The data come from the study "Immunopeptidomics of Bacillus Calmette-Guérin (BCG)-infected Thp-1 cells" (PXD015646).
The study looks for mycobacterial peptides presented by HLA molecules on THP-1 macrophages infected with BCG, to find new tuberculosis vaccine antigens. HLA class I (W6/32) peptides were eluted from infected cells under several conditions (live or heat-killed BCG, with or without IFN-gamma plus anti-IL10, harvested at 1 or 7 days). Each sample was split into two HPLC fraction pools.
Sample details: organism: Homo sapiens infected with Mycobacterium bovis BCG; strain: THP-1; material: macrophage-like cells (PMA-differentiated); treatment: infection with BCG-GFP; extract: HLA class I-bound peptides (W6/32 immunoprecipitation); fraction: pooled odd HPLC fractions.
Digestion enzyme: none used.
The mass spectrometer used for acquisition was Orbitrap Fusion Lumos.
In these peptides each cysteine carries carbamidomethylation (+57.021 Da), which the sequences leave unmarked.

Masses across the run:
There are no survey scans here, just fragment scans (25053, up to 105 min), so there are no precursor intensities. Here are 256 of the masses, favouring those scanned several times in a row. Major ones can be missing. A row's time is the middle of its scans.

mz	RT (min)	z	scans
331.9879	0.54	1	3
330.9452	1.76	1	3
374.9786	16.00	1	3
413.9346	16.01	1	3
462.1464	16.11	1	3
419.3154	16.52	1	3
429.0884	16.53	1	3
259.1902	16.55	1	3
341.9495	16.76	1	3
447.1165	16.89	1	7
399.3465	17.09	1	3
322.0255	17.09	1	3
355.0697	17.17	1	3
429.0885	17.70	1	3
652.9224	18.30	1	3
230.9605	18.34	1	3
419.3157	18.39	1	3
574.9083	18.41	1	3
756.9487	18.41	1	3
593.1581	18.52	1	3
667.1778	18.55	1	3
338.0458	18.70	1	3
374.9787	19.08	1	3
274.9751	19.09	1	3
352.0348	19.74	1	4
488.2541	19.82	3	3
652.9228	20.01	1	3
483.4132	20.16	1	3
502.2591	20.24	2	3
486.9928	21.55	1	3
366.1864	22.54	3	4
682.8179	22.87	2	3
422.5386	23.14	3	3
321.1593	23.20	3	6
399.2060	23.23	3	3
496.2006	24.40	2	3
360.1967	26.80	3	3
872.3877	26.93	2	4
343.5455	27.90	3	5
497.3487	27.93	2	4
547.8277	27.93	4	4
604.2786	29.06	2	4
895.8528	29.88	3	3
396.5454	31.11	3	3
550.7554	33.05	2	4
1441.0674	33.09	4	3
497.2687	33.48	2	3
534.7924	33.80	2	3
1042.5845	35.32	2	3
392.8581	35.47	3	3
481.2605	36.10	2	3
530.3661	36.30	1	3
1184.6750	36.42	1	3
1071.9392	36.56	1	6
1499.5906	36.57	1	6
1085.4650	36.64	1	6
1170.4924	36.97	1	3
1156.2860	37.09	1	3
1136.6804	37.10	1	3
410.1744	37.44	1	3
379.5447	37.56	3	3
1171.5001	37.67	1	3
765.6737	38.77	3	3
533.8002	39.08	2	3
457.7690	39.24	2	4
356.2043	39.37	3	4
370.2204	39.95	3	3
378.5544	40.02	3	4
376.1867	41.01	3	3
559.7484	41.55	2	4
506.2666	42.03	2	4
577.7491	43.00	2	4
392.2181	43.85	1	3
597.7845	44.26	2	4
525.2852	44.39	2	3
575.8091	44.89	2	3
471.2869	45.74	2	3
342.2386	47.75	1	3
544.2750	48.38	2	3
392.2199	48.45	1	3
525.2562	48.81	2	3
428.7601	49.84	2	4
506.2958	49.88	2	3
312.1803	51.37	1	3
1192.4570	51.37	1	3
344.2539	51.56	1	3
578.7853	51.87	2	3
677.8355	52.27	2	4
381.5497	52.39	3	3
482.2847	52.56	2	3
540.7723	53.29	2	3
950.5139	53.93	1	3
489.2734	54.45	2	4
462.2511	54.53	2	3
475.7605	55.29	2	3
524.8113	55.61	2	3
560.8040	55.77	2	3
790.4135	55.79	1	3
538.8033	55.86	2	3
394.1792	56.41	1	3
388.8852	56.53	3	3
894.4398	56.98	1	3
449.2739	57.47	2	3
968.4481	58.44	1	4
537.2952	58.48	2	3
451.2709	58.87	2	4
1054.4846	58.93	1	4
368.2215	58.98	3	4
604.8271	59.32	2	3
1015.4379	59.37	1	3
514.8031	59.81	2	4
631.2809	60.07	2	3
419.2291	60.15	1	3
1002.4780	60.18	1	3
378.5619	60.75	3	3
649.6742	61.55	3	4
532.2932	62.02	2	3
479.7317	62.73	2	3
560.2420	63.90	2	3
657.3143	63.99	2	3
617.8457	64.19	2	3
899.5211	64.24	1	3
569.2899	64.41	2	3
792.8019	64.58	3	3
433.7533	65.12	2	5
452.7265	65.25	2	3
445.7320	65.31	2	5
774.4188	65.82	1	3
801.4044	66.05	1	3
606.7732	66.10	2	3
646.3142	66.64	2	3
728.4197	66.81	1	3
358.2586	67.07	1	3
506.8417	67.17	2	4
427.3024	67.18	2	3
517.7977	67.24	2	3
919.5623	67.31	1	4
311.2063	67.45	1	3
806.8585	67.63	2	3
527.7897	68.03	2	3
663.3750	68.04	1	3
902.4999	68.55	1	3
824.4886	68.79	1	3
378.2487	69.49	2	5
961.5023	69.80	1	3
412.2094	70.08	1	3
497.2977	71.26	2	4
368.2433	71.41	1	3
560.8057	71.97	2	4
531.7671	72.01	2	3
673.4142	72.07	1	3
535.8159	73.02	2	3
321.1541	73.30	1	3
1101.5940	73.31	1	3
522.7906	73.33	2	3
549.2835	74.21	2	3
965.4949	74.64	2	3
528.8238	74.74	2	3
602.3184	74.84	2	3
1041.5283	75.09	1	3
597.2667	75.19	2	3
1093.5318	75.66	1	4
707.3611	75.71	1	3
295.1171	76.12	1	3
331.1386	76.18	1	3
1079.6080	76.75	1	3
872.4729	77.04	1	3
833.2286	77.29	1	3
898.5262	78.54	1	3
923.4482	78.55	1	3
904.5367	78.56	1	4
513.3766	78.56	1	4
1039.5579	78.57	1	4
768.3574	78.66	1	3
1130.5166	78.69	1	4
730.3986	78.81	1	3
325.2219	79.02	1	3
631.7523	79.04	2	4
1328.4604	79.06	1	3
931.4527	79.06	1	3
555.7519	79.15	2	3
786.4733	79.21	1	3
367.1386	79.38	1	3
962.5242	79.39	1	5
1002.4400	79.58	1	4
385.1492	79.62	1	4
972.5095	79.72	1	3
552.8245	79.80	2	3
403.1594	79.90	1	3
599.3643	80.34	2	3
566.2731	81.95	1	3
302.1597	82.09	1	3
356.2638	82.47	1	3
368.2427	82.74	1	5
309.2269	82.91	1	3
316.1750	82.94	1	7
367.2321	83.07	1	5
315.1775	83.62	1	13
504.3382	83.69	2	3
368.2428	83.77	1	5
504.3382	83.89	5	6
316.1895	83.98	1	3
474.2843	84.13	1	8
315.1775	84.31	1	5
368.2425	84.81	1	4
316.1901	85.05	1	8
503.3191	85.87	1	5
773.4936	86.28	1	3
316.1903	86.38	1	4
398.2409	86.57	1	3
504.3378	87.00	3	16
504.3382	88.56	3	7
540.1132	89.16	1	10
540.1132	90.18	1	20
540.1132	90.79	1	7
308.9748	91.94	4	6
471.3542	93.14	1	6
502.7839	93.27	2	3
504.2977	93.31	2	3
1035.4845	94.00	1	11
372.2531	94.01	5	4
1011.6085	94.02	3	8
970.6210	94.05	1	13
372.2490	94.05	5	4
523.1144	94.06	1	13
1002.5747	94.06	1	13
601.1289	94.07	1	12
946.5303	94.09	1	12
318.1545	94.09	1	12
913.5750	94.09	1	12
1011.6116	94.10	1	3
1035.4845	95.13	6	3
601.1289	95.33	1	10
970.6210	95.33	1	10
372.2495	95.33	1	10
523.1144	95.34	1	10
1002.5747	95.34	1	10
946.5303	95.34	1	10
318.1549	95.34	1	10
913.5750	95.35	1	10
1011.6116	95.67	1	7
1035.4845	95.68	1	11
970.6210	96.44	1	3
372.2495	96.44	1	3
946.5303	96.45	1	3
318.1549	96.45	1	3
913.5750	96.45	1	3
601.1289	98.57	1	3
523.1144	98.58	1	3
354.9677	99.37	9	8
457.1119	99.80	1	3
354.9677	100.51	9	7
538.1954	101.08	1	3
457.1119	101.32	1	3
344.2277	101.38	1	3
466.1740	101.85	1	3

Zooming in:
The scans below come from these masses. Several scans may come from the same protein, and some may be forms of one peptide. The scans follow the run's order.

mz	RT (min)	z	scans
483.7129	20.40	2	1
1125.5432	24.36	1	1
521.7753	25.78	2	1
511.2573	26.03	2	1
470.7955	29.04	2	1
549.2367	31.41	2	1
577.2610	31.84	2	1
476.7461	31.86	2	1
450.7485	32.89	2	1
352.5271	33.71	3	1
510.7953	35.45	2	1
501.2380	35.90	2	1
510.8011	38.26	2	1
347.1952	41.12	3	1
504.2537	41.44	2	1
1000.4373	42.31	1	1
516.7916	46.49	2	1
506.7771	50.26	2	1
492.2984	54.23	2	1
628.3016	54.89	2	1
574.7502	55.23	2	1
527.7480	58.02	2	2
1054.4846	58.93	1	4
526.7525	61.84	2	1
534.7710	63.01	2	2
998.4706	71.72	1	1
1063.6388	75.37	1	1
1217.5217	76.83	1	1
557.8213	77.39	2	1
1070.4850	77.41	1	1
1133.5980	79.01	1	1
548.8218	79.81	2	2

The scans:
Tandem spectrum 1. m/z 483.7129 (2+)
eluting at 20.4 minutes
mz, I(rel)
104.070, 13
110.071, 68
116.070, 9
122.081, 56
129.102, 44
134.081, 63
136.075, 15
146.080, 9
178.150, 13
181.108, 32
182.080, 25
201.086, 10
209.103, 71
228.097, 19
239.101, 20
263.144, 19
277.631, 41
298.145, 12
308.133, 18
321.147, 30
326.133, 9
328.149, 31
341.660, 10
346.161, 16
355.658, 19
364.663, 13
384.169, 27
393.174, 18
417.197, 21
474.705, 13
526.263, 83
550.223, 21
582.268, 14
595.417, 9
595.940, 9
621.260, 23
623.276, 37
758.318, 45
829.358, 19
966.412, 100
Labelled peaks: 182.080 is y(1) | 239.101 is y(2) | 326.133 is y(3) | 550.223 is y(5) | 621.260 is y(6) | 758.318 is y(7) | 829.358 is y(8) | 209.103 is b(2) | 346.161 is b(3) | 417.197 is b(4) | 277.631 is b(5)++ | 321.147 is b(6)++ | 364.663 is b(7)++ | 393.174 is b(8)++ | 328.149 is b(3)-H2O | 623.276 is b(6)-H2O | 355.658 is b(7)-H2O++ | 384.169 is b(8)-H2O++ | 181.108 is a(2) | 474.705 is parent-H2O++ | 966.412 is parent | 110.071 is imm(H) | 136.075 is imm(Y)
Best candidate: HAHAHSSGY, 0.99
Source protein: SOSS complex subunit C (INIP, Q9NRY2, Homo sapiens)

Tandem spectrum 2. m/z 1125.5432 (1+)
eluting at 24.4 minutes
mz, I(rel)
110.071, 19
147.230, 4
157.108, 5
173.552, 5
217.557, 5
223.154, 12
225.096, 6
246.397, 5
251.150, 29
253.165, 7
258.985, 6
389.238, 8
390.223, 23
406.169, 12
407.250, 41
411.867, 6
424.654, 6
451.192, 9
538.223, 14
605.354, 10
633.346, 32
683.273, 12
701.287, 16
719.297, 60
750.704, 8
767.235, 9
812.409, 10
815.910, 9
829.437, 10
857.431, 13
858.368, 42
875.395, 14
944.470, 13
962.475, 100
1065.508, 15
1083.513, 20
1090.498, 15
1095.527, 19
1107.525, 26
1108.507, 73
Labelled peaks: 406.169 is y(3) | 719.297 is y(6) | 875.395 is y(7) | 251.150 is b(2) | 407.250 is b(3) | 633.346 is b(5) | 857.431 is b(7) | 944.470 is b(8) | 701.287 is y(6)-H2O | 858.368 is y(7)-NH3 | 223.154 is a(2) | 829.437 is a(7) | 1107.525 is parent-H2O | 1108.507 is parent-NH3 | 225.096 is int SH | 451.192 is int PESH | 538.223 is int PESHS | 110.071 is imm(H)
Best candidate: HLRPESHSY, 0.99
Source protein: Nuclear receptor corepressor 2 (NCOR2, Q9Y618, Homo sapiens)

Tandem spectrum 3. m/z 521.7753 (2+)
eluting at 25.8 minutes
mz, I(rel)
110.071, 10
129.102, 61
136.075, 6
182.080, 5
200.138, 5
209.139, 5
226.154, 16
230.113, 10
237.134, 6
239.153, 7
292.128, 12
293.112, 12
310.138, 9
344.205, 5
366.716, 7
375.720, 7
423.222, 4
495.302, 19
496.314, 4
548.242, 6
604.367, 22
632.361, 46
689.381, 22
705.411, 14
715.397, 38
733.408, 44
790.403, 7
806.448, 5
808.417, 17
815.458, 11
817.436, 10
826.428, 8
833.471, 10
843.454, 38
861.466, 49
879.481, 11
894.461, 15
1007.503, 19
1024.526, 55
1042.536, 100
Labelled peaks: 182.080 is y(1) | 310.138 is y(2) | 548.242 is y(4) | 495.302 is b(4) | 632.361 is b(5) | 733.408 is b(6) | 861.466 is b(7) | 292.128 is y(2)-H2O | 293.112 is y(2)-NH3 | 237.134 is b(2)-NH3 | 715.397 is b(6)-H2O | 843.454 is b(7)-H2O | 604.367 is a(5) | 705.411 is a(6) | 833.471 is a(7) | 1042.536 is parent | 110.071 is imm(H) | 136.075 is imm(Y)
Best candidate: RPLQHTQY, 0.99
Source protein: Dolichyl-diphosphooligosaccharide--protein glycosyltransferase 48 kDa subunit (DDOST, P39656, Homo sapiens)

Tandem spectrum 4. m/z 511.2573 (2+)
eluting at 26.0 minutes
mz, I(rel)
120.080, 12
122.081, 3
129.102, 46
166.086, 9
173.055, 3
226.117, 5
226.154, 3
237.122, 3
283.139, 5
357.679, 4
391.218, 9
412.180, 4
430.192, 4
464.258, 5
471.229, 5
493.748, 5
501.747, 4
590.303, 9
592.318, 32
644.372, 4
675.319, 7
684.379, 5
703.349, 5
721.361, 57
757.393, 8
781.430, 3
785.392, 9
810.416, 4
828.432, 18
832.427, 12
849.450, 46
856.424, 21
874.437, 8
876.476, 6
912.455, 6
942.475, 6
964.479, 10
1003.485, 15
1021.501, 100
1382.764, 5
Labelled peaks: 166.086 is y(1) | 237.122 is y(2) | 464.258 is y(4) | 592.318 is y(5) | 721.361 is y(6) | 849.450 is y(7) | 964.479 is y(8) | 173.055 is b(2) | 430.192 is b(4) | 357.679 is b(6)++ | 785.392 is b(7) | 856.424 is b(8) | 703.349 is y(6)-H2O | 832.427 is y(7)-NH3 | 283.139 is b(3)-H2O | 412.180 is b(4)-H2O | 757.393 is a(7) | 828.432 is a(8) | 1021.501 is parent | 120.080 is imm(F)
Best candidate: GDKEQRAAF, 0.99
Source protein: SWI/SNF-related matrix-associated actin-dependent regulator of chromatin subfamily A member 5 (SMARCA5, O60264, Homo sapiens)

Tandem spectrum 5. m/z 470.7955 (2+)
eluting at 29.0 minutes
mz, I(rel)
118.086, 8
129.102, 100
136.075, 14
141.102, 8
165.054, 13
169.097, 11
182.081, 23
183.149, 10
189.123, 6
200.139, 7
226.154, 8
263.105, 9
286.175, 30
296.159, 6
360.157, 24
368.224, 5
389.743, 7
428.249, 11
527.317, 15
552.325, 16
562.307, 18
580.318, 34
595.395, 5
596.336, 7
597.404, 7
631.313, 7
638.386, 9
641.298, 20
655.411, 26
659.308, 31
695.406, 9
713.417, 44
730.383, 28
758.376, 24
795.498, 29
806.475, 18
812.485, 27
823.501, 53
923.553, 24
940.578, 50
Labelled peaks: 118.086 is y(1) | 189.123 is y(2) | 286.175 is y(3) | 713.417 is y(7) | 812.485 is y(8) | 655.411 is b(6) | 823.501 is b(8) | 695.406 is y(7)-H2O | 638.386 is b(6)-NH3 | 368.224 is b(7)-NH3++ | 806.475 is b(8)-NH3 | 940.578 is parent | 428.249 is int AKVE
Best candidate: KVAKVEPAV, 0.99
Source protein: Ribosome-binding protein 1 (RRBP1, Q9P2E9, Homo sapiens)

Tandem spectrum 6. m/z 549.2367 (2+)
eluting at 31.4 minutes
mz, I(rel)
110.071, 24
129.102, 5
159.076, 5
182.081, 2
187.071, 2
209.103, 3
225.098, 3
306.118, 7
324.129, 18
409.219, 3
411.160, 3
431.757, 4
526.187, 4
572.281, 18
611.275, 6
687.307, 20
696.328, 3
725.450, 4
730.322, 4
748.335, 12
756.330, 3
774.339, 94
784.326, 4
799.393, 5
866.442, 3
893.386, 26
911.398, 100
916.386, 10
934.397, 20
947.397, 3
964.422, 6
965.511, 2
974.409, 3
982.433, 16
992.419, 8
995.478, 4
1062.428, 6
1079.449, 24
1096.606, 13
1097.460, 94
Labelled peaks: 182.081 is y(1) | 409.219 is y(3) | 572.281 is y(4) | 687.307 is y(5) | 774.339 is y(6) | 911.398 is y(7) | 982.433 is y(8) | 187.071 is b(2) | 324.129 is b(3) | 411.160 is b(4) | 526.187 is b(5) | 916.386 is b(8) | 756.330 is y(6)-H2O | 893.386 is y(7)-H2O | 964.422 is y(8)-H2O | 306.118 is b(3)-H2O | 159.076 is a(2) | 1097.460 is parent | 209.103 is int AH | 225.098 is int HS | 110.071 is imm(H)
Best candidate: DAHSDYARY, 0.99
Source protein: RNA-binding protein 14 (RBM14, Q96PK6, Homo sapiens)

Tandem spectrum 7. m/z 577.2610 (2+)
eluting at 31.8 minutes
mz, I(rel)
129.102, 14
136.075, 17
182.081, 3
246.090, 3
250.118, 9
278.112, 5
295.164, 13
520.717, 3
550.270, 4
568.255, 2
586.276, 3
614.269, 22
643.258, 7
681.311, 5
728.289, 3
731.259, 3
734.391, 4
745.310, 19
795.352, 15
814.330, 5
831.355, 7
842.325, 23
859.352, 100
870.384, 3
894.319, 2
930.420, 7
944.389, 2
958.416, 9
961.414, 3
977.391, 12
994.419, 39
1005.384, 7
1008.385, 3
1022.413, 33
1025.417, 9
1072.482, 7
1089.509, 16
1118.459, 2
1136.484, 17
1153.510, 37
Labelled peaks: 295.164 is y(2) | 1025.417 is y(8) | 614.269 is b(5) | 745.310 is b(6) | 859.352 is b(7) | 1022.413 is b(8) | 961.414 is y(8)-CH4SO | 1008.385 is y(8)-NH3 | 550.270 is b(5)-CH4SO | 681.311 is b(6)-CH4SO | 728.289 is b(6)-NH3 | 795.352 is b(7)-CH4SO | 842.325 is b(7)-NH3 | 958.416 is b(8)-CH4SO | 1005.384 is b(8)-NH3 | 586.276 is a(5) | 831.355 is a(7) | 994.419 is a(8) | 568.255 is parent-H2O++ | 1153.510 is parent | 246.090 is int MN | 250.118 is int NY-CO | 278.112 is int NY | 136.075 is imm(Y)
Best candidate: KSM(ox)NHMNYL, 0.99
Source protein: Lysosomal-associated transmembrane protein 5 (LAPTM5, Q13571, Homo sapiens)

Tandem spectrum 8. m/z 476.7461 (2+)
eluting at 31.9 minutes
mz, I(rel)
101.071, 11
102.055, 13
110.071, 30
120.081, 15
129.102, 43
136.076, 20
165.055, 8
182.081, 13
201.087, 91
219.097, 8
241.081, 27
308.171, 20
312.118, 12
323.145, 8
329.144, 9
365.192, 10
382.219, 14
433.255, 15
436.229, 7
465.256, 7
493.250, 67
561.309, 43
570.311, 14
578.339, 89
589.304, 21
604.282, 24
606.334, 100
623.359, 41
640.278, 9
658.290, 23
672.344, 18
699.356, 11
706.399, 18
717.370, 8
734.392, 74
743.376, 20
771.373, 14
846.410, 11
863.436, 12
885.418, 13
Labelled peaks: 219.097 is y(2) | 308.171 is b(3) | 365.192 is b(4) | 493.250 is b(5) | 606.334 is b(6) | 734.392 is b(7) | 863.436 is b(8) | 201.087 is y(2)-H2O | 329.144 is y(3)-H2O | 589.304 is b(6)-NH3 | 717.370 is b(7)-NH3 | 846.410 is b(8)-NH3 | 465.256 is a(5) | 578.339 is a(6) | 706.399 is a(7) | 323.145 is int HGQ | 436.229 is int LHGQ | 101.071 is imm(Q) | 102.055 is imm(E) | 110.071 is imm(H)
Best candidate: GLHGQLQEA, 0.98
Source protein: Ribosome-binding protein 1 (RRBP1, Q9P2E9, Homo sapiens)

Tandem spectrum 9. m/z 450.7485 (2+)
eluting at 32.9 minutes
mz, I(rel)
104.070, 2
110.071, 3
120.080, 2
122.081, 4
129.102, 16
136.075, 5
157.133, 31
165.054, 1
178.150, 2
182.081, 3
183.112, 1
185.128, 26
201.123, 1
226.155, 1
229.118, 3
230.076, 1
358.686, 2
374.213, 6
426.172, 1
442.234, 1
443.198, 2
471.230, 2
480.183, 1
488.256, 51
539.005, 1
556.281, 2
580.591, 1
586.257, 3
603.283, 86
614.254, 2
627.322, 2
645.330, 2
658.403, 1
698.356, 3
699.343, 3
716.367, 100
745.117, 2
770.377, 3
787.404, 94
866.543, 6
Labelled peaks: 374.213 is y(4) | 488.256 is y(5) | 603.283 is y(6) | 716.367 is y(7) | 358.686 is y(7)++ | 787.404 is y(8) | 185.128 is b(2) | 471.230 is y(5)-NH3 | 586.257 is y(6)-NH3 | 698.356 is y(7)-H2O | 699.343 is y(7)-NH3 | 770.377 is y(8)-NH3 | 157.133 is a(2) | 442.234 is parent-NH3++ | 201.123 is int ID-CO | 229.118 is int ID | 230.076 is int DN | 443.198 is int DNGR
Best candidate: IAIDNGRAA, 0.99
Source protein: Zinc finger CCHC-type and RNA-binding motif-containing protein 1 (ZCRB1, Q8TBF4, Homo sapiens)

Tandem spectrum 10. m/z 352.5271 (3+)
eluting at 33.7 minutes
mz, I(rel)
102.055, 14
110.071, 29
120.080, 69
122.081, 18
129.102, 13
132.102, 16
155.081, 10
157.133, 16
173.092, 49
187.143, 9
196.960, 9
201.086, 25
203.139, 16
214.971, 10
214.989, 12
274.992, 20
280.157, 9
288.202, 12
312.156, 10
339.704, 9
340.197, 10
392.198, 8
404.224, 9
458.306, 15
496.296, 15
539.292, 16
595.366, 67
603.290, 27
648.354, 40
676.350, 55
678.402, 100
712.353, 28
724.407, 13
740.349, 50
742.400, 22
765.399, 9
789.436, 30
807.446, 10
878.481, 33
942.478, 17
Labelled peaks: 132.102 is y(1) | 203.139 is y(2) | 340.197 is y(3) | 496.296 is y(4) | 595.366 is y(5) | 742.400 is y(6) | 942.478 is y(8) | 678.402 is y(6)-CH4SO | 807.446 is y(7)-CH4SO | 878.481 is y(8)-CH4SO | 789.436 is b(7)-CH4SO | 157.133 is a(2) | 102.055 is imm(E) | 110.071 is imm(H)
Best candidate: IAEM(ox)VRHAL, 0.99
Source protein: V-type proton ATPase subunit F (ATP6V1F, Q16864, Homo sapiens)

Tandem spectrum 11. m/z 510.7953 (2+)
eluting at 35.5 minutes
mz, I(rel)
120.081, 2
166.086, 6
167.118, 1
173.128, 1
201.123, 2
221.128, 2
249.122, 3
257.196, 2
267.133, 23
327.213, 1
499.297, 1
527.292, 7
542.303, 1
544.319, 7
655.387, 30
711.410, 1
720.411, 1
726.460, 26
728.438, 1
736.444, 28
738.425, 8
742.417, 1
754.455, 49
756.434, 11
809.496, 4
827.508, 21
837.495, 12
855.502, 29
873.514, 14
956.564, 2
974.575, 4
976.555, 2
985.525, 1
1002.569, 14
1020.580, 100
Labelled peaks: 166.086 is y(1) | 267.133 is y(2) | 327.213 is b(3) | 527.292 is b(5) | 655.387 is b(6) | 754.455 is b(7) | 855.502 is b(8) | 249.122 is y(2)-H2O | 736.444 is b(7)-H2O | 837.495 is b(8)-H2O | 499.297 is a(5) | 726.460 is a(7) | 827.508 is a(8) | 1020.580 is parent | 173.128 is int VT-CO | 201.123 is int VT | 120.081 is imm(F)
Best candidate: LGRAEKVTF, 0.99
Source protein: Sorting and assembly machinery component 50 homolog (SAMM50, Q9Y512, Homo sapiens)

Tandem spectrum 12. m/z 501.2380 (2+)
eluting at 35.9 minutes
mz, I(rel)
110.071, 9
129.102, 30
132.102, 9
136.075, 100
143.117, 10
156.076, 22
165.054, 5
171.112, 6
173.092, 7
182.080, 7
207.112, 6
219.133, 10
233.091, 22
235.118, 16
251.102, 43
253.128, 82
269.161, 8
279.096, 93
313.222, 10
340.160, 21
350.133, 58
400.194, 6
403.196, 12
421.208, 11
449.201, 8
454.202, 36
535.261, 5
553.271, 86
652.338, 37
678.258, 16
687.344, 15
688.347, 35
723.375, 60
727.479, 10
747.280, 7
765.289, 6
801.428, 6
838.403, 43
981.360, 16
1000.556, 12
Labelled peaks: 156.076 is y(1) | 253.128 is y(2) | 340.160 is y(3) | 454.202 is y(4) | 553.271 is y(5) | 652.338 is y(6) | 723.375 is y(7) | 838.403 is y(8) | 279.096 is b(2) | 350.133 is b(3) | 449.201 is b(4) | 235.118 is y(2)-H2O | 535.261 is y(5)-H2O | 251.102 is a(2) | 421.208 is a(4) | 143.117 is int AV-CO | 171.112 is int AV | 110.071 is imm(H) | 136.075 is imm(Y)
Best candidate: YDAVVNSPH, 0.99
Source protein: Solute carrier family 25 member 32 (SLC25A32, Q9H2D1, Homo sapiens)

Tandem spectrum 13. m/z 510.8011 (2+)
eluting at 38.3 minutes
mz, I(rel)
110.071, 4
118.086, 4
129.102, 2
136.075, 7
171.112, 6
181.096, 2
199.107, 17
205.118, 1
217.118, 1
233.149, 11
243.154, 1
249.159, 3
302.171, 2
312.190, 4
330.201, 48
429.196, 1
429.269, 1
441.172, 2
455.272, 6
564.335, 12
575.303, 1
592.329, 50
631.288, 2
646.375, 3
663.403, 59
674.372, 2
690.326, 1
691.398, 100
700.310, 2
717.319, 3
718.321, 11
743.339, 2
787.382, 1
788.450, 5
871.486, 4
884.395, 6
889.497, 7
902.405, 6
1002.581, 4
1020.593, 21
Labelled peaks: 233.149 is y(2) | 330.201 is y(3) | 429.269 is y(4) | 455.272 is b(4) | 592.329 is b(5) | 691.398 is b(6) | 788.450 is b(7) | 889.497 is b(8) | 312.190 is y(3)-H2O | 575.303 is b(5)-NH3 | 674.372 is b(6)-NH3 | 871.486 is b(8)-H2O | 564.335 is a(5) | 663.403 is a(6) | 1020.593 is parent | 171.112 is int LG | 181.096 is int PT-H2O | 199.107 is int PT | 110.071 is imm(H)
Best candidate: RLGQHVPTL, 0.99
Source protein: Small COPII coat GTPase SAR1A (SAR1A, Q9NR31, Homo sapiens) (or a close relative)

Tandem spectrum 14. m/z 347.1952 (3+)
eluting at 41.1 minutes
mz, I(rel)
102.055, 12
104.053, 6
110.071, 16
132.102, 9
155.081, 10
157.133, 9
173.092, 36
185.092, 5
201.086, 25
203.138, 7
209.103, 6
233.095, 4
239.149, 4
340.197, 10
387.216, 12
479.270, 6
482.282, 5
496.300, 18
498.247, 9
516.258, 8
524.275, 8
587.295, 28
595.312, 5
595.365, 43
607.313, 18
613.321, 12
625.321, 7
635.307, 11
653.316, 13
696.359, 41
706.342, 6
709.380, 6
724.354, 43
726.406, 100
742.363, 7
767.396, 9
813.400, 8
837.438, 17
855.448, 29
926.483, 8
Relative to scan 10, this peptide measures about 16.00 Da lighter. Recurring here: scan 10's y(1), y(2), y(3), y(4) and y(5). Moved by the same mass: that scan's y(6) to 726.406, y(8) to 926.483.
Labelled peaks: 132.102 is y(1) | 203.138 is y(2) | 340.197 is y(3) | 496.300 is y(4) | 595.365 is y(5) | 726.406 is y(6) | 855.448 is y(7) | 926.483 is y(8) | 837.438 is b(7) | 479.270 is y(4)-NH3 | 709.380 is y(6)-NH3 | 157.133 is a(2) | 173.092 is int AE-CO | 201.086 is int AE | 209.103 is int HA | 387.216 is int MVR | 516.258 is int EMVR | 524.275 is int MVRH | 102.055 is imm(E) | 104.053 is imm(M) | 110.071 is imm(H)
Best candidate: IAEMVRHAL, 0.99
Source protein: V-type proton ATPase subunit F (ATP6V1F, Q16864, Homo sapiens)

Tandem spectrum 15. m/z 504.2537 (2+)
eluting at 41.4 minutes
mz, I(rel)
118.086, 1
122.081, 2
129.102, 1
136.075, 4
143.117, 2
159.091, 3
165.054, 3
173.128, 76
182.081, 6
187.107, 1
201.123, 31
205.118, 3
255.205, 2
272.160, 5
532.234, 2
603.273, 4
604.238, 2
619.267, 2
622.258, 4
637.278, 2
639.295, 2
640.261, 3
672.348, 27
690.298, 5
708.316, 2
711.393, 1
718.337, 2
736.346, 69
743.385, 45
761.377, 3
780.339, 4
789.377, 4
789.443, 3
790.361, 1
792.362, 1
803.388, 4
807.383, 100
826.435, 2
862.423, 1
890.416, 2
Labelled peaks: 118.086 is y(1) | 205.118 is y(2) | 639.295 is y(5) | 736.346 is y(6) | 807.383 is y(7) | 201.123 is b(2) | 272.160 is b(3) | 672.348 is b(6) | 803.388 is b(7) | 890.416 is b(8) | 187.107 is y(2)-H2O | 718.337 is y(6)-H2O | 743.385 is y(7)-CH4SO | 789.377 is y(7)-H2O | 790.361 is y(7)-NH3 | 173.128 is a(2) | 862.423 is a(8) | 532.234 is int PRM(ox)M | 619.267 is int PRM(ox)MS
Best candidate: SIAPRM(ox)MSV, 0.95
Source protein: DNA-directed RNA polymerase II subunit RPB2 (POLR2B, P30876, Homo sapiens)

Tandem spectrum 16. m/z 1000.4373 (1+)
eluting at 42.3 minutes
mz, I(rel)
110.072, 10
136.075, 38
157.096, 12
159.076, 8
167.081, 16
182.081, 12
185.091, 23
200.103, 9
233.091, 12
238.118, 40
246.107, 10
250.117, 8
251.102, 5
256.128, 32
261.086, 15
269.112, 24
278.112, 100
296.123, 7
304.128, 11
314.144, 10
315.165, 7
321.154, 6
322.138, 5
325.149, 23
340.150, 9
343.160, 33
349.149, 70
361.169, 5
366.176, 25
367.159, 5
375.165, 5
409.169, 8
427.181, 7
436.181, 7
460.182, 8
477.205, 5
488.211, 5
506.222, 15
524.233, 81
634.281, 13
Labelled peaks: 182.081 is y(1) | 269.112 is y(2) | 340.150 is y(3) | 427.181 is y(4) | 524.233 is y(5) | 278.112 is b(2) | 349.149 is b(3) | 477.205 is b(4) | 251.102 is y(2)-H2O | 322.138 is y(3)-H2O | 409.169 is y(4)-H2O | 506.222 is y(5)-H2O | 634.281 is y(6)-H2O | 460.182 is b(4)-NH3 | 250.117 is a(2) | 321.154 is a(3) | 157.096 is int PS-CO | 159.076 is int SA | 167.081 is int PS-H2O | 185.091 is int PS | 200.103 is int AQ | 238.118 is int PSA-H2O | 246.107 is int SAS | 256.128 is int PSA | 314.144 is int NAQ | 343.160 is int PSAS | 136.075 is imm(Y)
Best candidate: YNAQPSASY, 0.99
Source protein: RNA-binding protein 14 (RBM14, Q96PK6, Homo sapiens)

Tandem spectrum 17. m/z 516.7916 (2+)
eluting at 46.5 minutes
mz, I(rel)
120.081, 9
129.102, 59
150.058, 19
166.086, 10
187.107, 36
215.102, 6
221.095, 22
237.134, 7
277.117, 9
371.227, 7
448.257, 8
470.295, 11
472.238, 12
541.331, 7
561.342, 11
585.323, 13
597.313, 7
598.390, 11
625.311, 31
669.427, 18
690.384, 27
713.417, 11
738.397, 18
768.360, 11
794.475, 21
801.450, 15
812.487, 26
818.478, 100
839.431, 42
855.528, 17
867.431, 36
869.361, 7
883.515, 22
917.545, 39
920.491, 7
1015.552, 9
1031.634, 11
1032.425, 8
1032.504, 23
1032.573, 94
Labelled peaks: 150.058 is y(1) | 221.095 is y(2) | 448.257 is y(4) | 561.342 is y(5) | 690.384 is y(6) | 818.478 is y(7) | 917.545 is y(8) | 215.102 is b(2) | 472.238 is b(4) | 585.323 is b(5) | 713.417 is b(6) | 812.487 is b(7) | 883.515 is b(8) | 801.450 is y(7)-NH3 | 794.475 is b(7)-H2O | 187.107 is a(2) | 855.528 is a(8) | 1032.573 is parent | 371.227 is int KEL | 470.295 is int VKEL
Best candidate: DVKELKVAM, 0.99
Source protein: Centrin-2 (CETN2, P41208, Homo sapiens)

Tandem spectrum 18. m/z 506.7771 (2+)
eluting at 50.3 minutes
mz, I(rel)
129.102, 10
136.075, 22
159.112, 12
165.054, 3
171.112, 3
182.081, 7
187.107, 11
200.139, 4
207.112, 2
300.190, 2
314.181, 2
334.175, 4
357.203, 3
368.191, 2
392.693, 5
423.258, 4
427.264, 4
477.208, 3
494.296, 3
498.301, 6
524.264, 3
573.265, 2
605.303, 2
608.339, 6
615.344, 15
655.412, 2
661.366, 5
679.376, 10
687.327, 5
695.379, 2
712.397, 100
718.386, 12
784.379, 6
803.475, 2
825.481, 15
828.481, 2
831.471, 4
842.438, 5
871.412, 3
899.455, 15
Labelled peaks: 182.081 is y(1) | 423.258 is y(3) | 494.296 is y(4) | 608.339 is y(5) | 679.376 is y(6) | 842.438 is y(7) | 899.455 is y(8) | 171.112 is b(2) | 334.175 is b(3) | 718.386 is b(7) | 831.471 is b(8) | 573.265 is b(6)-NH3 | 803.475 is a(8) | 314.181 is int NAK | 427.264 is int NAKI | 136.075 is imm(Y)
Best candidate: LGYANAKIY, 0.99
Source protein: Eukaryotic translation initiation factor 2 subunit 3 (EIF2S3, P41091, Homo sapiens) (or a close relative)

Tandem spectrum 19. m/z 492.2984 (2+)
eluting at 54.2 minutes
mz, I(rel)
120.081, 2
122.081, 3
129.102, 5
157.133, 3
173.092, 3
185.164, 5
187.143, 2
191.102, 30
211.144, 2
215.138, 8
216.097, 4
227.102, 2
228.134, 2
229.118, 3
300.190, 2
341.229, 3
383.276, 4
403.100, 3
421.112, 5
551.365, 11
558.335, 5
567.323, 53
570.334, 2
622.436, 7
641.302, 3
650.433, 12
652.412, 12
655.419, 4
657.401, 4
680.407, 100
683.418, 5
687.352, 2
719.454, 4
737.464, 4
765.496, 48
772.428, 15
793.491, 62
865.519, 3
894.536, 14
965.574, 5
Labelled peaks: 191.102 is y(2) | 341.229 is b(3) | 567.323 is b(5) | 680.407 is b(6) | 793.491 is b(7) | 894.536 is b(8) | 173.092 is y(2)-H2O | 652.412 is a(6) | 765.496 is a(7) | 187.143 is int IT-CO | 215.138 is int IT | 227.102 is int PE
Best candidate: RLAPEIITA, 0.90
Source protein: Inactive tyrosine-protein kinase PEAK1 (PEAK1, Q9H792, Homo sapiens)

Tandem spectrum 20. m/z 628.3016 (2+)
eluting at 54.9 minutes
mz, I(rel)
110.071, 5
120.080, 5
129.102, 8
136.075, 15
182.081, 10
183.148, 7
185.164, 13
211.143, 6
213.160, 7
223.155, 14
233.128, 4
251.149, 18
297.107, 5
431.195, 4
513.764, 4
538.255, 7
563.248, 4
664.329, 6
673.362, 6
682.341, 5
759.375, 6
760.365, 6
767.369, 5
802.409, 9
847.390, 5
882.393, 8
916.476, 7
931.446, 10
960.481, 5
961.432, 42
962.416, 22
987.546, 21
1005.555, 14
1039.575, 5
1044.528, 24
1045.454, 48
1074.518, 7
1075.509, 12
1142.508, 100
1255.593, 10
Labelled peaks: none
Best candidate: no confident match

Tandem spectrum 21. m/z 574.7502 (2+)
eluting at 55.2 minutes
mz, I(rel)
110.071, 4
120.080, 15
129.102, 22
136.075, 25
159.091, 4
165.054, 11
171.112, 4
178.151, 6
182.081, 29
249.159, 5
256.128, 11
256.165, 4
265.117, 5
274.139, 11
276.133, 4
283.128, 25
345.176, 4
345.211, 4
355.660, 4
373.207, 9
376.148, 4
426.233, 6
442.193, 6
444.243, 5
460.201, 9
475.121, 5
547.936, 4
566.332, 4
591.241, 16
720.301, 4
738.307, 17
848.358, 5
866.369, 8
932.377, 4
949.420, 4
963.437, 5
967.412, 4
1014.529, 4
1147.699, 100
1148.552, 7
Labelled peaks: 182.081 is y(1) | 283.128 is y(2) | 460.201 is b(4) | 591.241 is b(5) | 738.307 is b(6) | 866.369 is b(7) | 967.412 is b(8) | 265.117 is y(2)-H2O | 442.193 is b(4)-H2O | 720.301 is b(6)-H2O | 848.358 is b(7)-H2O | 276.133 is int FQ | 345.176 is int SKE | 120.080 is imm(F) | 136.075 is imm(Y)
Best candidate: DSKEMFQTY, 0.99
Source protein: Retroelement silencing factor 1 (RESF1, Q9HCM1, Homo sapiens)

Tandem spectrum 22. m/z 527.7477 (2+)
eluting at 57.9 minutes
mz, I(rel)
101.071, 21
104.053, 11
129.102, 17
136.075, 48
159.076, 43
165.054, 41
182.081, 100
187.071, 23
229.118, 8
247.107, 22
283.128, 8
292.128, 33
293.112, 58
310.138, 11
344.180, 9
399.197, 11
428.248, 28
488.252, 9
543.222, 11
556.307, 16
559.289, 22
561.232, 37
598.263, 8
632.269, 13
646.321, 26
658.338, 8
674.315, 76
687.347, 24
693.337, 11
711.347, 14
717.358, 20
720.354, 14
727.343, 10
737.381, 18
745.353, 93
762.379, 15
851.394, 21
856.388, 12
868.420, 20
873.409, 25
Labelled peaks: 182.081 is y(1) | 310.138 is y(2) | 737.381 is y(6) | 868.420 is y(7) | 187.071 is b(2) | 561.232 is b(5) | 674.315 is b(6) | 745.353 is b(7) | 873.409 is b(8) | 292.128 is y(2)-H2O | 293.112 is y(2)-NH3 | 720.354 is y(6)-NH3 | 851.394 is y(7)-NH3 | 543.222 is b(5)-H2O | 727.343 is b(7)-H2O | 856.388 is b(8)-NH3 | 159.076 is a(2) | 646.321 is a(6) | 717.358 is a(7) | 229.118 is int DL | 428.248 is int KDLA | 488.252 is int MKDL | 101.071 is imm(Q) | 104.053 is imm(M) | 136.075 is imm(Y)
Best candidate: DAMKDLAQY, 0.99
Source protein: Guanine nucleotide exchange factor VAV3 (VAV3, Q9UKW4, Homo sapiens)

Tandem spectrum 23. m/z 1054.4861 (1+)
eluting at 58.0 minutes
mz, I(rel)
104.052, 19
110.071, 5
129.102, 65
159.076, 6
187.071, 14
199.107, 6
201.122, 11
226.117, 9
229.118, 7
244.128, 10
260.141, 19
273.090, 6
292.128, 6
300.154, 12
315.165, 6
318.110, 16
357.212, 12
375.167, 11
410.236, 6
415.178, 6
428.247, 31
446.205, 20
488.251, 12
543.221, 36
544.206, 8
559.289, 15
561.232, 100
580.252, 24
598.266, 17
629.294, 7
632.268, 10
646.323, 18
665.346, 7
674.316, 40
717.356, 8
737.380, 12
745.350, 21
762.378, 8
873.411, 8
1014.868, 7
Same neutral mass as scan 22, in a different charge state and at about the same time. Shared peaks include scan 22's b(2), b(5), b(6), b(7), b(8) and y(6).
Labelled peaks: 737.380 is y(6) | 187.071 is b(2) | 318.110 is b(3) | 446.205 is b(4) | 561.232 is b(5) | 674.316 is b(6) | 745.350 is b(7) | 873.411 is b(8) | 292.128 is y(2)-H2O | 543.221 is b(5)-H2O | 544.206 is b(5)-NH3 | 159.076 is a(2) | 646.323 is a(6) | 717.356 is a(7) | 201.122 is int DL-CO | 229.118 is int DL | 244.128 is int KD | 260.141 is int MK | 300.154 is int DLA | 357.212 is int KDL | 375.167 is int MKD | 428.247 is int KDLA | 488.251 is int MKDL | 104.052 is imm(M)
Best candidate: DAMKDLAQY, 0.99
Source protein: Guanine nucleotide exchange factor VAV3 (VAV3, Q9UKW4, Homo sapiens)

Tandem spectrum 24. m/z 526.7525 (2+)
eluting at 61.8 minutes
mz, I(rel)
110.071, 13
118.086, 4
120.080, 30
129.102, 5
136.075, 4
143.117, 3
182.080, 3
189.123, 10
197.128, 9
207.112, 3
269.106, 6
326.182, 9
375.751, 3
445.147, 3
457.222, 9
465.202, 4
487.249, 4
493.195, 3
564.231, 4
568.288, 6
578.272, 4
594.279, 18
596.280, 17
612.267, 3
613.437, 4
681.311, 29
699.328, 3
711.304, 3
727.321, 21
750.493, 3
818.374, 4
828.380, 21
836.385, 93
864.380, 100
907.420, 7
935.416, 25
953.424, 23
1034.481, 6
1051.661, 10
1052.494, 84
Labelled peaks: 118.086 is y(1) | 189.123 is y(2) | 326.182 is y(3) | 457.222 is y(4) | 594.279 is y(5) | 681.311 is y(6) | 828.380 is y(7) | 596.280 is b(5) | 727.321 is b(6) | 864.380 is b(7) | 935.416 is b(8) | 207.112 is b(2)-H2O | 578.272 is b(5)-H2O | 197.128 is a(2) | 568.288 is a(5) | 699.328 is a(6) | 836.385 is a(7) | 907.420 is a(8) | 1052.494 is parent | 269.106 is int HM | 493.195 is int SHMH | 110.071 is imm(H) | 120.080 is imm(F)
Best candidate: (pyro)-QLFSHMHAV, 0.99
Source protein: Nicastrin (NCSTN, Q92542, Homo sapiens)

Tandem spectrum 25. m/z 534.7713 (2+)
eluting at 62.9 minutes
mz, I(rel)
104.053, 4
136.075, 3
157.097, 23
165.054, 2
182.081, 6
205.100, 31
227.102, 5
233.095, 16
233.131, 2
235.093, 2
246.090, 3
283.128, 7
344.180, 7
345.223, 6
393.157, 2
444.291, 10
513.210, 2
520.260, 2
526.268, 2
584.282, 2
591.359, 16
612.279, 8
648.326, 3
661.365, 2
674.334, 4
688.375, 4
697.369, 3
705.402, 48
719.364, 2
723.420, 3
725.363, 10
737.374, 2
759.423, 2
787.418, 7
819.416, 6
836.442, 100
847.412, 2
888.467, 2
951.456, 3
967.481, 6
Labelled peaks: 345.223 is y(3) | 444.291 is y(4) | 591.359 is y(5) | 705.402 is y(6) | 836.442 is y(7) | 967.481 is y(8) | 233.095 is b(2) | 951.456 is b(8) | 688.375 is y(6)-NH3 | 819.416 is y(7)-NH3 | 205.100 is a(2) | 246.090 is int MN | 393.157 is int MNF | 104.053 is imm(M)
Best candidate: TMMNFVRAV, 0.99
Source protein: Integrin alpha-X (ITGAX, P20702, Homo sapiens)

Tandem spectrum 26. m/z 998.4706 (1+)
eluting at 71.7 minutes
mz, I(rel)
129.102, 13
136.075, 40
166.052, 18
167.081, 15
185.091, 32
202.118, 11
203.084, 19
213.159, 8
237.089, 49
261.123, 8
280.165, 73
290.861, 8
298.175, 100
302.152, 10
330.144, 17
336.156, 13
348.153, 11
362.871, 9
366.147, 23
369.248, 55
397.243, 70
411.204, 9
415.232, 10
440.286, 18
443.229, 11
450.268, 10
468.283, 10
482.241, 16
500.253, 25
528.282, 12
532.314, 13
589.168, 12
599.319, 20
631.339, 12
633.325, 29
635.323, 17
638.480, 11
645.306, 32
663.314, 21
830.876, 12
Labelled peaks: 166.052 is y(1) | 237.089 is y(2) | 336.156 is y(3) | 633.325 is y(6) | 203.084 is b(2) | 366.147 is b(3) | 663.314 is b(6) | 645.306 is b(6)-H2O | 635.323 is a(6) | 280.165 is int PSL-H2O | 298.175 is int PSL | 330.144 is int YPS-H2O | 348.153 is int YPS | 397.243 is int PSLV | 468.283 is int PSLVA | 136.075 is imm(Y)
Best candidate: MAYPSLVAM(ox), 0.99
Source protein: Immunoglobulin-binding protein 1 (IGBP1, P78318, Homo sapiens)

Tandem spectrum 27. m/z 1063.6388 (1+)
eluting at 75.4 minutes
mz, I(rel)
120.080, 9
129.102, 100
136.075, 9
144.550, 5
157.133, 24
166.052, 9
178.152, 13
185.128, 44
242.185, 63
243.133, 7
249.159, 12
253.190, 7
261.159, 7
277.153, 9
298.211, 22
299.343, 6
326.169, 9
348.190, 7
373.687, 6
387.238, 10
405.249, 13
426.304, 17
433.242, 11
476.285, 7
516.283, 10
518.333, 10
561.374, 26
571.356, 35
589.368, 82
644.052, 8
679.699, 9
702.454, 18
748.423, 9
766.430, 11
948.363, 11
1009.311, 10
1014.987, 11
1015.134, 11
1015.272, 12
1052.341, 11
Labelled peaks: 766.430 is y(6) | 185.128 is b(2) | 298.211 is b(3) | 426.304 is b(4) | 589.368 is b(5) | 702.454 is b(6) | 748.423 is y(6)-H2O | 571.356 is b(5)-H2O | 157.133 is a(2) | 561.374 is a(5) | 405.249 is int LKY | 518.333 is int ILKY | 136.075 is imm(Y)
Best candidate: AILKYIETL, 0.50; or ALLKYIETL, 0.50
These differ only by I and L, which have the same mass.
Source protein: ATP-dependent RNA helicase A (DHX9, Q08211, Homo sapiens) (or a close relative)

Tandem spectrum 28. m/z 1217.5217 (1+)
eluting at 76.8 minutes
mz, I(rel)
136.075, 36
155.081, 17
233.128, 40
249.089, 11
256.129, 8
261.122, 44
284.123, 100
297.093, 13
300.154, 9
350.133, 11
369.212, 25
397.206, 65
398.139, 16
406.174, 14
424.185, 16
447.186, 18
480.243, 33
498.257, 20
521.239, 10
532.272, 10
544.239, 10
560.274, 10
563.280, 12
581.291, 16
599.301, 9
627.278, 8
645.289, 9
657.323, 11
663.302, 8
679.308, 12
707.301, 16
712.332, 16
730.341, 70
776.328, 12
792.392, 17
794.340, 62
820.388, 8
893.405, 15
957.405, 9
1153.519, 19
Labelled peaks: 297.093 is y(2) | 398.139 is y(3) | 794.340 is y(7) | 957.405 is y(8) | 261.122 is b(2) | 424.185 is b(3) | 521.239 is b(4) | 707.301 is b(6) | 820.388 is b(7) | 730.341 is y(7)-CH4SO | 776.328 is y(7)-H2O | 893.405 is y(8)-CH4SO | 233.128 is a(2) | 679.308 is a(6) | 792.392 is a(7) | 1153.519 is parent-CH4SO | 284.123 is int PGE | 300.154 is int GEL | 397.206 is int PGEL | 447.186 is int YPGE | 498.257 is int PGELT | 544.239 is int PYPGE | 657.323 is int PYPGEL | 136.075 is imm(Y)
Best candidate: YPYPGELTMM(ox), 0.55; or YPYPGELTM(ox)M, 0.40
Localization is not certain.
Source protein: PR domain zinc finger protein 1 (PRDM1, O75626, Homo sapiens)

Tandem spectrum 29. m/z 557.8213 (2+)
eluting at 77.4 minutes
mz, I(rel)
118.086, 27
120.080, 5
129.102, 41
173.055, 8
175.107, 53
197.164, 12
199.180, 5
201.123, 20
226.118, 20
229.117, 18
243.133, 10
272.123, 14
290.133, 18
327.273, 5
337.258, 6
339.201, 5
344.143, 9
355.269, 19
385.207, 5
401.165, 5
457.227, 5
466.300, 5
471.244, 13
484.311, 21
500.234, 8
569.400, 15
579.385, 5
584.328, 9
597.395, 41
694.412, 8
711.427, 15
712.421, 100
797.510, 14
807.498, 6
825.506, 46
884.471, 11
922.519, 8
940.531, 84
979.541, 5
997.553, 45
Labelled peaks: 118.086 is y(1) | 175.107 is y(2) | 290.133 is y(3) | 355.269 is b(3) | 484.311 is b(4) | 597.395 is b(5) | 712.421 is b(6) | 825.506 is b(7) | 940.531 is b(8) | 997.553 is b(9) | 272.123 is y(3)-H2O | 385.207 is y(4)-H2O | 500.234 is y(5)-H2O | 337.258 is b(3)-H2O | 466.300 is b(4)-H2O | 579.385 is b(5)-H2O | 694.412 is b(6)-H2O | 807.498 is b(7)-H2O | 922.519 is b(8)-H2O | 979.541 is b(9)-H2O | 327.273 is a(3) | 569.400 is a(5) | 797.510 is a(7) | 173.055 is int DG | 201.123 is int ID-CO | 229.117 is int ID | 243.133 is int LE | 344.143 is int DID | 401.165 is int DIDG | 457.227 is int IDID | 471.244 is int LEID
Best candidate: KLLEIDIDGV, 0.99
Source protein: DNA polymerase alpha catalytic subunit (POLA1, P09884, Homo sapiens)

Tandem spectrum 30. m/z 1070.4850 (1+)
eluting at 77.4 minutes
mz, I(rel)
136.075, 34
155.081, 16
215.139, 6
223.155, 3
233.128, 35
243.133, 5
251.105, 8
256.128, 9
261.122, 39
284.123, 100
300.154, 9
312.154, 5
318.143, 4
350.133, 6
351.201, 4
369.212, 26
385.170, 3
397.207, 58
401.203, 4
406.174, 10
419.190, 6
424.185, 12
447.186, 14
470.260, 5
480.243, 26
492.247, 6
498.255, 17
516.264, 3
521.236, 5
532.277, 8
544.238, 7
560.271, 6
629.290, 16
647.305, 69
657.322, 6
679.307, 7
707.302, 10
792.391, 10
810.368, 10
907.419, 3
Labelled peaks: 251.105 is y(2) | 647.305 is y(6) | 810.368 is y(7) | 907.419 is y(8) | 261.122 is b(2) | 424.185 is b(3) | 521.236 is b(4) | 707.302 is b(6) | 629.290 is y(6)-H2O | 233.128 is a(2) | 679.307 is a(6) | 284.123 is int PGE | 300.154 is int GEL | 318.143 is int YPG | 397.207 is int PGEL | 401.203 is int GELT | 447.186 is int YPGE | 498.255 is int PGELT | 544.238 is int PYPGE | 657.322 is int PYPGEL | 136.075 is imm(Y)
Best candidate: YPYPGELTM, 0.99
Source protein: PR domain zinc finger protein 1 (PRDM1, O75626, Homo sapiens)

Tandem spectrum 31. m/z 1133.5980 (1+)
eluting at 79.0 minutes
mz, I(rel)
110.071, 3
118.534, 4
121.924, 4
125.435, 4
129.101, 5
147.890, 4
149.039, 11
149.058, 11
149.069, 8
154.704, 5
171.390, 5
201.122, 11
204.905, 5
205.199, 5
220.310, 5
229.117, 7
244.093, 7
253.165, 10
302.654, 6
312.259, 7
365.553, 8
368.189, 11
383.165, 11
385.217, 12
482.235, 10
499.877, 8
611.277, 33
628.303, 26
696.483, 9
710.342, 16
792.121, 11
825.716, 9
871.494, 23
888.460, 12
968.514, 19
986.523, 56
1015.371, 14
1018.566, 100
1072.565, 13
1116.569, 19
Labelled peaks: 1018.566 is y(8) | 229.117 is b(2) | 385.217 is b(3) | 628.303 is b(5) | 968.514 is b(8) | 888.460 is y(7)-NH3 | 482.235 is b(4)-NH3 | 611.277 is b(5)-NH3 | 710.342 is b(6)-NH3 | 201.122 is a(2) | 1116.569 is parent-NH3 | 244.093 is int NE
Best candidate: DLRNEVLQF, 0.99
Source protein: Zinc finger protein ZPR1 (ZPR1, O75312, Homo sapiens)

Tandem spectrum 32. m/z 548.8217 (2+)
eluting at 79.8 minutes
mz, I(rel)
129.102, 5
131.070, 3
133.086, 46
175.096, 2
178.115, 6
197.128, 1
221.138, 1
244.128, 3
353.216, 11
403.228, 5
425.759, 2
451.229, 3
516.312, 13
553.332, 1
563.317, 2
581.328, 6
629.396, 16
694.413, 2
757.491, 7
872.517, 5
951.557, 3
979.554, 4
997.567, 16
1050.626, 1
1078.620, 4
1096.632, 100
Labelled peaks: 403.228 is y(3) | 516.312 is y(4) | 629.396 is y(5) | 757.491 is y(6) | 872.517 is y(7) | 581.328 is b(5) | 694.413 is b(6) | 425.759 is b(7)++ | 979.554 is b(8) | 563.317 is b(5)-H2O | 197.128 is a(2) | 553.332 is a(5) | 951.557 is a(8) | 1096.632 is parent
Best candidate: (pyro)-QLDKLIREV, 0.99
Source protein: Zinc transporter 6 (SLC30A6, Q6NXT4, Homo sapiens)

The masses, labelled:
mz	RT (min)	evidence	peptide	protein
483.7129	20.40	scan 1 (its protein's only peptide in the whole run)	HAHAHSSGY	INIP (rests on one peptide)
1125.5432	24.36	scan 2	HLRPESHSY	NCOR2
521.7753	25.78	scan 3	RPLQHTQY	DDOST
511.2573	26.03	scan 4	GDKEQRAAF	SMARCA5
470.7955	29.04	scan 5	KVAKVEPAV	RRBP1
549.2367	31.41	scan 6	DAHSDYARY	RBM14
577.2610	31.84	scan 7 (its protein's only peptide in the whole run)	KSM(ox)NHMNYL	LAPTM5 (rests on one peptide)
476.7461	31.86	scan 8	GLHGQLQEA	RRBP1
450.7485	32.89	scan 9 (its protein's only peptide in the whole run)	IAIDNGRAA	ZCRB1 (rests on one peptide)
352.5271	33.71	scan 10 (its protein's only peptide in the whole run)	IAEM(ox)VRHAL	ATP6V1F (rests on one peptide)
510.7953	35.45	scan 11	LGRAEKVTF	SAMM50
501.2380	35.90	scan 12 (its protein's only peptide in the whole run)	YDAVVNSPH	SLC25A32 (rests on one peptide)
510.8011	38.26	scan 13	RLGQHVPTL	SAR1A (or a close relative)
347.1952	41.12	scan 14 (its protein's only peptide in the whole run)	IAEMVRHAL	ATP6V1F (rests on one peptide)
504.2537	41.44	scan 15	SIAPRM(ox)MSV	POLR2B
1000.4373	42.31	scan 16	YNAQPSASY	RBM14
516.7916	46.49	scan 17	DVKELKVAM	CETN2
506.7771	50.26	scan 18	LGYANAKIY	EIF2S3 (or a close relative)
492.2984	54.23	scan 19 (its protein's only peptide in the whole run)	RLAPEIITA	PEAK1 (rests on one peptide)
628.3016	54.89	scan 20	unassigned	-
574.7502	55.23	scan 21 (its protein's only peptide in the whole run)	DSKEMFQTY	RESF1 (rests on one peptide)
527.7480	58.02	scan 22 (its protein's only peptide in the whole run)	DAMKDLAQY	VAV3 (rests on one peptide)
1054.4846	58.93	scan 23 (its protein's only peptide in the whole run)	DAMKDLAQY	VAV3 (rests on one peptide)
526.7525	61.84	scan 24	(pyro)-QLFSHMHAV	NCSTN
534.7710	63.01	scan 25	TMMNFVRAV	ITGAX
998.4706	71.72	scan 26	MAYPSLVAM(ox)	IGBP1
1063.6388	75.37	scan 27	AILKYIETL (I or L uncertain)	DHX9 (or a close relative)
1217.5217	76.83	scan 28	YPYPGELTMM(ox) (site uncertain)	PRDM1
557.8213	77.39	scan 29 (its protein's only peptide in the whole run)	KLLEIDIDGV	POLA1 (rests on one peptide)
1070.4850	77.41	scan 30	YPYPGELTM	PRDM1
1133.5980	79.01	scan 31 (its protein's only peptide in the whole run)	DLRNEVLQF	ZPR1 (rests on one peptide)
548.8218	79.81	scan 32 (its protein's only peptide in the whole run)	(pyro)-QLDKLIREV	SLC30A6 (rests on one peptide)

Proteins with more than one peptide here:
- Scans 5 and 8: 2 peptides of Ribosome-binding protein 1 (RRBP1, Q9P2E9, Homo sapiens). These scans cover residues 145-153 and 938-946 of its 1410 residues.
- Scans 6 and 16: 2 peptides of RNA-binding protein 14 (RBM14, Q96PK6, Homo sapiens). These scans cover residues 402-410 and 640-648 of its 669 residues.
- Scans 28 and 30: 2 peptides of PR domain zinc finger protein 1 (PRDM1, O75626, Homo sapiens). These scans cover residues 210-219 of its 825 residues.